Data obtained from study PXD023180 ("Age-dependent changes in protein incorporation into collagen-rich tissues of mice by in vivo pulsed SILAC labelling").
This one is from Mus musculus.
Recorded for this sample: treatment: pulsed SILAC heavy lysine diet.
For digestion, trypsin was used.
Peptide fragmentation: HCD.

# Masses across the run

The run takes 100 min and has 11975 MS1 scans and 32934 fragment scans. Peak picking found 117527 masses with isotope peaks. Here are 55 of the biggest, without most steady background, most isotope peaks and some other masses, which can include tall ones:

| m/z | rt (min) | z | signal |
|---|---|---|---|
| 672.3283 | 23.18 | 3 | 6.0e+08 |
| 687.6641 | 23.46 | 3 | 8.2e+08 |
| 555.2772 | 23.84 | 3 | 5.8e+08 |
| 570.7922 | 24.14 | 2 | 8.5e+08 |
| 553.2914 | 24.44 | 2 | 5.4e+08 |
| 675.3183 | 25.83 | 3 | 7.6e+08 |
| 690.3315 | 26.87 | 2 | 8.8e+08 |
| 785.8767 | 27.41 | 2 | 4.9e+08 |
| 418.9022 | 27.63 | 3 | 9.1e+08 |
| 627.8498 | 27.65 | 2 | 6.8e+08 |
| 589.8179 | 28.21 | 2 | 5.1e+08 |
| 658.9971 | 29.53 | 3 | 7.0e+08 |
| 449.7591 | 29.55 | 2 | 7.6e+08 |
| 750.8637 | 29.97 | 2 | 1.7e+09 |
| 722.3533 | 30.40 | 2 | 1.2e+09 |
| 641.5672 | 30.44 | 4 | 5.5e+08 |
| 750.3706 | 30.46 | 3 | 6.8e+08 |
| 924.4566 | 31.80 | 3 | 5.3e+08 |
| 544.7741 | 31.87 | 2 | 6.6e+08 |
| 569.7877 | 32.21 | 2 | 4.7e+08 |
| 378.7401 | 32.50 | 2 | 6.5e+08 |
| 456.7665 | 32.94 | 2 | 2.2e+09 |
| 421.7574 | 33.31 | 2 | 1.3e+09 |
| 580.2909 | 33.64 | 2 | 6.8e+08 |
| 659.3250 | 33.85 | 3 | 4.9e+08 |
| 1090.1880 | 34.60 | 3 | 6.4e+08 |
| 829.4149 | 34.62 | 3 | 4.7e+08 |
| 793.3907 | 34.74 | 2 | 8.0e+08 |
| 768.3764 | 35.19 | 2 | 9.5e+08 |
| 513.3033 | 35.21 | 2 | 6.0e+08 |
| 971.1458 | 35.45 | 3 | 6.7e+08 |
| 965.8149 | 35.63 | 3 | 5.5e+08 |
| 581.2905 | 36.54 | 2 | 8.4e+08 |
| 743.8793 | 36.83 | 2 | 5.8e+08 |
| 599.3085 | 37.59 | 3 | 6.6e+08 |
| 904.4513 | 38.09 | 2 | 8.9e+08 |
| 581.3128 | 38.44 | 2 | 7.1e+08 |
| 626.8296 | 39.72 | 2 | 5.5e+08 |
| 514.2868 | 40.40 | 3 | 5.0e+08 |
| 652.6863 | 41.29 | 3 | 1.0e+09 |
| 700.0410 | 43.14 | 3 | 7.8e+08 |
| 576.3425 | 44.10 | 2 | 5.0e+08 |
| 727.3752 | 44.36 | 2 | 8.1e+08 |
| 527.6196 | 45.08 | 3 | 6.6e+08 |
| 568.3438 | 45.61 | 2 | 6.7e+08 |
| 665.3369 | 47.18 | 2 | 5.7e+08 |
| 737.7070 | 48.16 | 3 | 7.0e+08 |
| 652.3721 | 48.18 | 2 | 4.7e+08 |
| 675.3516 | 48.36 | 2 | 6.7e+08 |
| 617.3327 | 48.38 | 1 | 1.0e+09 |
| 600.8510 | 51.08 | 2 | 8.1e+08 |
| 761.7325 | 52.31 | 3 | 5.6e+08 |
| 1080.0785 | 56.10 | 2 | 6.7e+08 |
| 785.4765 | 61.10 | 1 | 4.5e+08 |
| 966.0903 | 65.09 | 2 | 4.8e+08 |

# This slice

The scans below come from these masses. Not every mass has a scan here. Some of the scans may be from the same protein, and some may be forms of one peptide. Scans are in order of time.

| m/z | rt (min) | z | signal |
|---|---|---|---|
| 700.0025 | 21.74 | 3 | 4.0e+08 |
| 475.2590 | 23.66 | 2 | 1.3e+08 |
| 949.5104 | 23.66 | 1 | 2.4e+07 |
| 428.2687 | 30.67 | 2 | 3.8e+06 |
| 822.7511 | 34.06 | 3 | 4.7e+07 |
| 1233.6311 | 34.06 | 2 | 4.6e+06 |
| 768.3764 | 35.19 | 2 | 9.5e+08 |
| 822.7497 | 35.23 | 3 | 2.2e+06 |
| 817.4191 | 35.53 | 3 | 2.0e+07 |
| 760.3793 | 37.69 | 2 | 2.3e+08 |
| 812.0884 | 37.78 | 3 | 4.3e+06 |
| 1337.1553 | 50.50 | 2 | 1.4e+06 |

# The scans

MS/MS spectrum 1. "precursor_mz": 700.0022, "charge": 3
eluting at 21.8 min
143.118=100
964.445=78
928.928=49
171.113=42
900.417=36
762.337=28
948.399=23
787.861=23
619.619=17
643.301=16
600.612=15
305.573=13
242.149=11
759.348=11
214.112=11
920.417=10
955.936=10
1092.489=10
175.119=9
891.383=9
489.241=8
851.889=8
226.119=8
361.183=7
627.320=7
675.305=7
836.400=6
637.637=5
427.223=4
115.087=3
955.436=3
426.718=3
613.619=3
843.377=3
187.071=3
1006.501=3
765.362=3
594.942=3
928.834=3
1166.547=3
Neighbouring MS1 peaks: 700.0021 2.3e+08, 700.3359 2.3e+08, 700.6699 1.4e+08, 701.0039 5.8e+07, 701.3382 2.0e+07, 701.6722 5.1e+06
Possible identities: no peptide assigned

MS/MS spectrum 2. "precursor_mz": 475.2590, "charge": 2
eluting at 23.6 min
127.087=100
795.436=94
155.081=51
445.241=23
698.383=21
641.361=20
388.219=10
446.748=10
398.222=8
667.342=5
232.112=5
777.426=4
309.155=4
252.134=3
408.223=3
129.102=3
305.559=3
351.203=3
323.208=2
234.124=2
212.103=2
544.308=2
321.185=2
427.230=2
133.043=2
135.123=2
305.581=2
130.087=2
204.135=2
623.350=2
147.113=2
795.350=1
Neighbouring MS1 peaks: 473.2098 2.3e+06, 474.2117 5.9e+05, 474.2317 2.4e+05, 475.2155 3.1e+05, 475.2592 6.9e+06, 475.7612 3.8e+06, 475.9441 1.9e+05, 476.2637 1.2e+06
Possible identities:
#1 GPPGPVGPSGK (prob. 99%)
Source protein: Collagen alpha-1(II) chain (Col2a1, P28481) (or a close relative)
Peak annotations: a(2) at 127.087, y(9) at 795.436, b(2) at 155.081, y(5) at 445.241, y(8) at 698.383, y(7) at 641.361, y(4) at 388.219, y(10)^2 at 446.748, y(9)^2 at 398.222, y(9)-H2O at 777.426, b(4) at 309.155, b(3) at 252.134, int(PGPVG) at 408.223, y(1)-H2O at 129.102, int(PGPV) at 351.203, b(3)-H2O at 234.124, y(6) at 544.308, y(7)^2 at 321.185, y(5)-H2O at 427.230, y(1)-NH3 at 130.087, y(2) at 204.135, y(7)-H2O at 623.350, y(1) at 147.113

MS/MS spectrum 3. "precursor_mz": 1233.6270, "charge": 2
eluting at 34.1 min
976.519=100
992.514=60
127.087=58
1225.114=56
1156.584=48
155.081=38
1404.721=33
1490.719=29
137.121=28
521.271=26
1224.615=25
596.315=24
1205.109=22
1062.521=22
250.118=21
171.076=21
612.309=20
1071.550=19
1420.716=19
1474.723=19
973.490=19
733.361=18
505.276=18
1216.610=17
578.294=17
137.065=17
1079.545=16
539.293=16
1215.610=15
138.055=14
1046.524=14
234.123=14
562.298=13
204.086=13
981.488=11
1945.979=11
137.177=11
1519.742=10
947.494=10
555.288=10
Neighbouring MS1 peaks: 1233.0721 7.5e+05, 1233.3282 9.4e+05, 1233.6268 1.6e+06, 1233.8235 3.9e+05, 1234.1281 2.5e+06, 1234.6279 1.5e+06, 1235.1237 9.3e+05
Possible identities:
#1 GPP[Oxidation]GPVGPSGKDGSNGIP[Oxidation]GPIGPP[Oxidation]GPR (prob. 25%)
Source protein: Collagen alpha-1(II) chain (Col2a1, P28481), if the peptide is right
Peak annotations: y(10) at 976.519, a(2) at 127.087, precursor-NH3^2 at 1225.114, y(25)^2 at 1156.584, b(2) at 155.081, y(15) at 1404.721, b(17) at 1490.719, b(6) at 521.271, precursor-H2O^2 at 1224.615, y(6) at 596.315, y(26)^2 at 1205.109, b(12) at 1062.521, b(3)-H2O at 250.118, int(P[Oxidation]G) at 171.076, y(23)^2 at 1071.550, y(21)^2 at 973.490, b(7) at 578.294, y(5) at 539.293, y(21) at 1945.979, y(16) at 1519.742, b(11) at 947.494

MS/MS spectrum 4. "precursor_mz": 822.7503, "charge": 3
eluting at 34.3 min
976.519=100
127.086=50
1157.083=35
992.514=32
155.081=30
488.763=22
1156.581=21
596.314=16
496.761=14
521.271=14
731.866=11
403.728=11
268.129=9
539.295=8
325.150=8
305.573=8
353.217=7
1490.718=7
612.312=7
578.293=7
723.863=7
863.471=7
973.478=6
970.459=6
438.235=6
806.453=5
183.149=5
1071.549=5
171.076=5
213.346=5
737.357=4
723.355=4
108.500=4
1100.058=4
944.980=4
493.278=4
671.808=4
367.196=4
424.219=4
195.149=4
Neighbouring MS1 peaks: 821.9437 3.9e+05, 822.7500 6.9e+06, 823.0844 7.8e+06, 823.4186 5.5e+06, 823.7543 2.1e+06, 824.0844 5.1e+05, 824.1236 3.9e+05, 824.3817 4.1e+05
Possible identities:
#1 GPP[Oxidation]GPVGPSGKDGSNGIP[Oxidation]GPIGPP[Oxidation]GPR (prob. 35%)
Source protein: Collagen alpha-1(II) chain (Col2a1, P28481), if the peptide is right
Peak annotations: y(10) at 976.519, a(2) at 127.086, y(25)^2 iso1 at 1157.083, b(2) at 155.081, y(10)^2 at 488.763, y(25)^2 at 1156.581, y(6) at 596.314, b(6) at 521.271, y(8)^2 at 403.728, b(3) at 268.129, y(5) at 539.295, b(4) at 325.150, b(17) at 1490.718, b(7) at 578.293, y(9) at 863.471, int(PVGPS) at 438.235, y(8) at 806.453, y(23)^2 at 1071.549, int(P[Oxidation]G) at 171.076, b(17)-NH3^2 at 737.357, y(24)^2 at 1100.058, y(20)^2 at 944.980, a(6) at 493.278, int(P[Oxidation]GPV) at 367.196, int(P[Oxidation]GPVG) at 424.219

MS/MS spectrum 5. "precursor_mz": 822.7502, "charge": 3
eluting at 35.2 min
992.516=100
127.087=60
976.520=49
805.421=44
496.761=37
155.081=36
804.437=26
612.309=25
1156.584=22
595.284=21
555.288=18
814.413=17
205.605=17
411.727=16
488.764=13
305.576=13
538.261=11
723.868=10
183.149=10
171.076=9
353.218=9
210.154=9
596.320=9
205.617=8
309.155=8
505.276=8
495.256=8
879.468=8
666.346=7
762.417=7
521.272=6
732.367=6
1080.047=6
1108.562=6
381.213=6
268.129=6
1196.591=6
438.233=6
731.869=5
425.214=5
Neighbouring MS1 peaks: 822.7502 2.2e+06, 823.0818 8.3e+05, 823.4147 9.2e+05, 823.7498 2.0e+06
Possible identities:
#1 GPPGPVGPSGKDGSNGIP[Oxidation]GPIGP[Oxidation]P[Oxidation]GPR (prob. 20%)
#2 GPPGPVGPSGKDGSNGIP[Oxidation]GPIGPP[Oxidation]GP[Oxidation]R (prob. 5%)
#3 GPP[Oxidation]GPVGPSGKDGSNGIPGPIGP[Oxidation]P[Oxidation]GPR (prob. 5%)
These differ only in where the modification sits.
Source protein: Collagen alpha-1(II) chain (Col2a1, P28481), if the peptide is right
Peak annotations for the first candidate: y(10) at 992.516, a(2) at 127.087, y(8)-NH3 at 805.421, y(10)^2 at 496.761, b(2) at 155.081, y(6) at 612.309, y(25)^2 at 1156.584, y(6)-NH3 at 595.284, y(5) at 555.288, y(8)^2 at 411.727, y(5)-NH3 at 538.261, int(P[Oxidation]G) at 171.076, b(4) at 309.155, b(6) at 505.276, int(PVGPSG) at 495.256, y(9) at 879.468, int(IP[Oxidation]GP) at 381.213, int(P[Oxidation]GP) at 268.129, y(26)-NH3^2 at 1196.591, int(PVGPS) at 438.233, y(4)-NH3 at 425.214

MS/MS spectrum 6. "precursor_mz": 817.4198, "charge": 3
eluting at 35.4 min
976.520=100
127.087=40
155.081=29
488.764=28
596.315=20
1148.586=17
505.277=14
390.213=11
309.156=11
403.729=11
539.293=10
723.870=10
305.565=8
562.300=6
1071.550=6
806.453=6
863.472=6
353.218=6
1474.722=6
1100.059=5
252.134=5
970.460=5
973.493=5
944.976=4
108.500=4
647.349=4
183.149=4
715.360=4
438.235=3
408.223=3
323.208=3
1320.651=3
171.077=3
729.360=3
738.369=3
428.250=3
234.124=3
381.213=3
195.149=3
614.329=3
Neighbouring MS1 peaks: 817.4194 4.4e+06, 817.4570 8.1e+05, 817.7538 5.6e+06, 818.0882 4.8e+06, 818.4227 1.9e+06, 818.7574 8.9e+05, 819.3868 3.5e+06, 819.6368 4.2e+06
Possible identities:
#1 GPPGPVGPSGKDGSNGIP[Oxidation]GPIGPP[Oxidation]GPR (prob. 35%)
Source protein: Collagen alpha-1(II) chain (Col2a1, P28481), if the peptide is right
Peak annotations: y(10) at 976.520, a(2) at 127.087, b(2) at 155.081, y(10)^2 at 488.764, y(6) at 596.315, y(25)^2 at 1148.586, b(6) at 505.277, b(4) at 309.156, y(8)^2 at 403.729, y(5) at 539.293, b(7) at 562.300, y(23)^2 at 1071.550, y(8) at 806.453, y(9) at 863.472, b(17) at 1474.722, y(24)^2 at 1100.059, b(3) at 252.134, y(21)^2 at 973.493, y(20)^2 at 944.976, int(PVGPS) at 438.235, int(PGPVG) at 408.223, int(P[Oxidation]G) at 171.077, b(17)-NH3^2 at 729.360, b(3)-H2O at 234.124, int(IP[Oxidation]GP) at 381.213

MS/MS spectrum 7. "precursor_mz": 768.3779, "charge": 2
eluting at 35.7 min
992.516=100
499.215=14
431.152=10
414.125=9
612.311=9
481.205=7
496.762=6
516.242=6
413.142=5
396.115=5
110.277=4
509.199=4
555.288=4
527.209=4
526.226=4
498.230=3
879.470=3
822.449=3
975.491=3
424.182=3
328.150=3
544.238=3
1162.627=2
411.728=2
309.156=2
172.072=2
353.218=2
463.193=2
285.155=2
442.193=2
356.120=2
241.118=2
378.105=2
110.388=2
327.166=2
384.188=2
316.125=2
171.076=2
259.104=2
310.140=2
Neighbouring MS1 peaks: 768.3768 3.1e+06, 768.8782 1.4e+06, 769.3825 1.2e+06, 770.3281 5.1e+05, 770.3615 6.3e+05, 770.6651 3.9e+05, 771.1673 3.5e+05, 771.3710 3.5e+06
Possible identities:
#1 DGSNGIP[Oxidation]GPIGPP[Oxidation]GP[Oxidation]R (prob. 20%)
#2 DGSNGIP[Oxidation]GPIGP[Oxidation]P[Oxidation]GPR (prob. 20%)
These differ only in where the modification sits.
Source protein: Collagen alpha-1(II) chain (Col2a1, P28481), if the peptide is right
Peak annotations for the first candidate: y(10) at 992.516, b(5) at 431.152, b(5)-NH3 at 414.125, y(6) at 612.311, y(10)^2 at 496.762, a(6) at 516.242, b(5)-H2O at 413.142, y(5) at 555.288, b(6)-NH3 at 527.209, b(6)-H2O at 526.226, y(9) at 879.470, y(8) at 822.449, y(10)-NH3 at 975.491, b(6) at 544.238, y(12) at 1162.627, y(8)^2 at 411.728, int(NG) at 172.072, int(NGI) at 285.155, b(4)-H2O at 356.120, int(GSNG) at 316.125, int(P[Oxidation]G) at 171.076, int(GSN) at 259.104

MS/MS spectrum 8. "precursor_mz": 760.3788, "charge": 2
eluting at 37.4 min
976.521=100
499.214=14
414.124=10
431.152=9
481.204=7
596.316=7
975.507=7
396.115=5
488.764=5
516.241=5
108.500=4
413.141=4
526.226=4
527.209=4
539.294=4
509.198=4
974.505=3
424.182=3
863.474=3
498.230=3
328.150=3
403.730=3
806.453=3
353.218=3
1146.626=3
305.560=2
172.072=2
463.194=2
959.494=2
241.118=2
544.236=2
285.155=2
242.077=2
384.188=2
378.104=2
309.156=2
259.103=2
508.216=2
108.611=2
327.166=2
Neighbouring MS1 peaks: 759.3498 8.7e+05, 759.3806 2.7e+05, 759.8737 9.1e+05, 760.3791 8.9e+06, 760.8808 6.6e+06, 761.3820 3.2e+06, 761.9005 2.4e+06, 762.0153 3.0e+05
Possible identities:
#1 DGSNGIP[Oxidation]GPIGPP[Oxidation]GPR (prob. 35%)
Source protein: Collagen alpha-1(II) chain (Col2a1, P28481), if the peptide is right
Peak annotations: y(10) at 976.521, b(5)-NH3 at 414.124, b(5) at 431.152, y(6) at 596.316, y(10)^2 at 488.764, a(6) at 516.241, b(5)-H2O at 413.141, b(6)-H2O at 526.226, b(6)-NH3 at 527.209, y(5) at 539.294, y(9) at 863.474, y(8)^2 at 403.730, y(8) at 806.453, y(12) at 1146.626, int(NG) at 172.072, y(10)-NH3 at 959.494, b(6) at 544.236, int(NGI) at 285.155, b(3)-H2O at 242.077, int(GSN) at 259.103

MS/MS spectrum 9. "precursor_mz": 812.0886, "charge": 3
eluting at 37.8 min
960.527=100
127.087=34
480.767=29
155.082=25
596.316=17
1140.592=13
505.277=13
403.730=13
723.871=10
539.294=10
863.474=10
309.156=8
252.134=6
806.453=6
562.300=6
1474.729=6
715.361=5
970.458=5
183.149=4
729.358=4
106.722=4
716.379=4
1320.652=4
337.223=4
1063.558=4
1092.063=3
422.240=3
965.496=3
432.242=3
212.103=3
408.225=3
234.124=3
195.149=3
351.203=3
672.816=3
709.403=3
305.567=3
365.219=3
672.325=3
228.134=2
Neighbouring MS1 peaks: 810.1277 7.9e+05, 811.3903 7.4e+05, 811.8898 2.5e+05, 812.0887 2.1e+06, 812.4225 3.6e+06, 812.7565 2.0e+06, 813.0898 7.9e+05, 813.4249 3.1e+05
Possible identities:
#1 GPPGPVGPSGKDGSNGIPGPIGPP[Oxidation]GPR (prob. 35%)
Source protein: Collagen alpha-1(II) chain (Col2a1, P28481), if the peptide is right
Peak annotations: y(10) at 960.527, a(2) at 127.087, y(10)^2 at 480.767, b(2) at 155.082, y(6) at 596.316, y(25)^2 at 1140.592, b(6) at 505.277, y(8)^2 at 403.730, y(5) at 539.294, y(9) at 863.474, b(4) at 309.156, b(3) at 252.134, y(8) at 806.453, b(7) at 562.300, b(17) at 1474.729, b(17)-NH3^2 at 729.358, y(23)^2 at 1063.558, y(24)^2 at 1092.063, int(PGPIG) at 422.240, y(21)^2 at 965.496, y(9)^2 at 432.242, int(PGPVG) at 408.225, b(3)-H2O at 234.124, int(PGPV) at 351.203, b(16)-NH3^2 at 672.816, y(7) at 709.403, int(IPGP) at 365.219, b(16)-H2O^2 at 672.325

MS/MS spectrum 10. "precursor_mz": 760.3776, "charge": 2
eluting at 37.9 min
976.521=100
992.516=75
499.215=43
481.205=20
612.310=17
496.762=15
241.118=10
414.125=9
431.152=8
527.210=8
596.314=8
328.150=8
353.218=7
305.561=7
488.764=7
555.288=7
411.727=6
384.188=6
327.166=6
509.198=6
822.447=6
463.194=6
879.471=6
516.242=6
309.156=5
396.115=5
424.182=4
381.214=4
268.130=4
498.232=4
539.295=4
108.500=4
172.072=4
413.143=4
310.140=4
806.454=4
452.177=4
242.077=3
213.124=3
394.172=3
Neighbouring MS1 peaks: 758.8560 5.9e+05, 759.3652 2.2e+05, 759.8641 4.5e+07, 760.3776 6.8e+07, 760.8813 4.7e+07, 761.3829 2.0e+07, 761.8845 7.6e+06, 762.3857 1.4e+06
Possible identities:
#1 DGSNGIPGPIGP[Oxidation]P[Oxidation]GPR (prob. 15%)
#2 DGSNGIPGPIGPP[Oxidation]GP[Oxidation]R (prob. 15%)
These differ only in where the modification sits.
Source protein: Collagen alpha-1(II) chain (Col2a1, P28481), if the peptide is right
Peak annotations for the first candidate: y(10) at 976.521, y(6) at 612.310, b(5)-NH3 at 414.125, b(5) at 431.152, b(6)-NH3 at 527.210, y(10)^2 at 488.764, y(5) at 555.288, y(8)^2 at 411.727, y(8) at 822.447, y(9) at 879.471, int(PIGP[Oxidation]) at 381.214, int(P[Oxidation]GP) at 268.130, b(5)-H2O at 413.143, b(3)-H2O at 242.077

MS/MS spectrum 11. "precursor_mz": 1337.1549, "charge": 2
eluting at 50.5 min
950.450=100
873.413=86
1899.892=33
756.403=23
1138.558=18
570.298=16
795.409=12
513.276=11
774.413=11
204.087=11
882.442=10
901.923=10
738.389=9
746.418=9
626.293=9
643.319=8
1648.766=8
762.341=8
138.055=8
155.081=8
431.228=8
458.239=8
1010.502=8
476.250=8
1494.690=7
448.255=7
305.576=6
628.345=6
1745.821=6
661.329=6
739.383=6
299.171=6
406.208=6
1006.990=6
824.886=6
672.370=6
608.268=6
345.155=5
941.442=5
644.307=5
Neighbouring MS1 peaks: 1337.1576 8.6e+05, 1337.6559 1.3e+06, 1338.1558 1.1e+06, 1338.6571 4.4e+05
Possible identities:
#1 GFTGLQGLPGPPGPSGDQGASGPAGPSGPR (prob. 90%)
Source protein: Collagen alpha-1(II) chain (Col2a1, P28481)
Peak annotations: y(22)^2 at 950.450, y(20)^2 at 873.413, y(22) at 1899.892, b(8)-H2O at 756.403, y(13) at 1138.558, y(6) at 570.298, y(9) at 795.409, y(5) at 513.276, b(8) at 774.413, y(10) at 882.442, y(21)^2 at 901.923, y(8) at 738.389, a(8) at 746.418, b(7)-H2O at 643.319, y(19) at 1648.766, int(PG) at 155.081, b(5)-H2O at 458.239, y(12) at 1010.502, b(5) at 476.250, y(17) at 1494.690, a(5) at 448.255, y(20) at 1745.821, b(7) at 661.329, int(GLQ) at 299.171, int(PGPPG) at 406.208, y(23)^2 at 1006.990, y(19)^2 at 824.886, b(4)-H2O at 345.155, y(22)-H2O^2 at 941.442, b(7)-NH3 at 644.307

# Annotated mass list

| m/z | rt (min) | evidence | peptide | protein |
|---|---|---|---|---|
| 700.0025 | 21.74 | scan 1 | unknown | - |
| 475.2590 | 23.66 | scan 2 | GPPGPVGPSGK | Col2a1 (or a close relative) |
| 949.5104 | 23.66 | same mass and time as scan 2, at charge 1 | GPPGPVGPSGK | Col2a1 (or a close relative) |
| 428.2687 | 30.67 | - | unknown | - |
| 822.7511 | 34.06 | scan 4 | GPP[Oxidation]GPVGPSGKDGSNGIP[Oxidation]GPIGPP[Oxidation]GPR (only a guess) | Col2a1, if the peptide is right |
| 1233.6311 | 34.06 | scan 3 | GPP[Oxidation]GPVGPSGKDGSNGIP[Oxidation]GPIGPP[Oxidation]GPR (only a guess) | Col2a1, if the peptide is right |
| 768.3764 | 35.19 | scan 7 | DGSNGIP[Oxidation]GPIGPP[Oxidation]GP[Oxidation]R (only a guess) | Col2a1, if the peptide is right |
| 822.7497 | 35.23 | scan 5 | GPPGPVGPSGKDGSNGIP[Oxidation]GPIGP[Oxidation]P[Oxidation]GPR (only a guess) | Col2a1, if the peptide is right |
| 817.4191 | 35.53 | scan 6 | GPPGPVGPSGKDGSNGIP[Oxidation]GPIGPP[Oxidation]GPR (only a guess) | Col2a1, if the peptide is right |
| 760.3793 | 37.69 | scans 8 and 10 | DGSNGIP[Oxidation]GPIGPP[Oxidation]GPR (only a guess) | Col2a1, if the peptide is right |
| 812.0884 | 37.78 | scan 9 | GPPGPVGPSGKDGSNGIPGPIGPP[Oxidation]GPR (only a guess) | Col2a1, if the peptide is right |
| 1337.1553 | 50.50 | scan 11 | GFTGLQGLPGPPGPSGDQGASGPAGPSGPR | Col2a1 |

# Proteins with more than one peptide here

- Scans 2 and 11: 2 peptides of Collagen alpha-1(II) chain (Col2a1, P28481). These scans cover residues 1134-1174 of its 1487 residues. 1 of the peptides could also come from a close relative. Scans 3, 4, 5, 6, 7, 8, 9 and 10 may belong here too.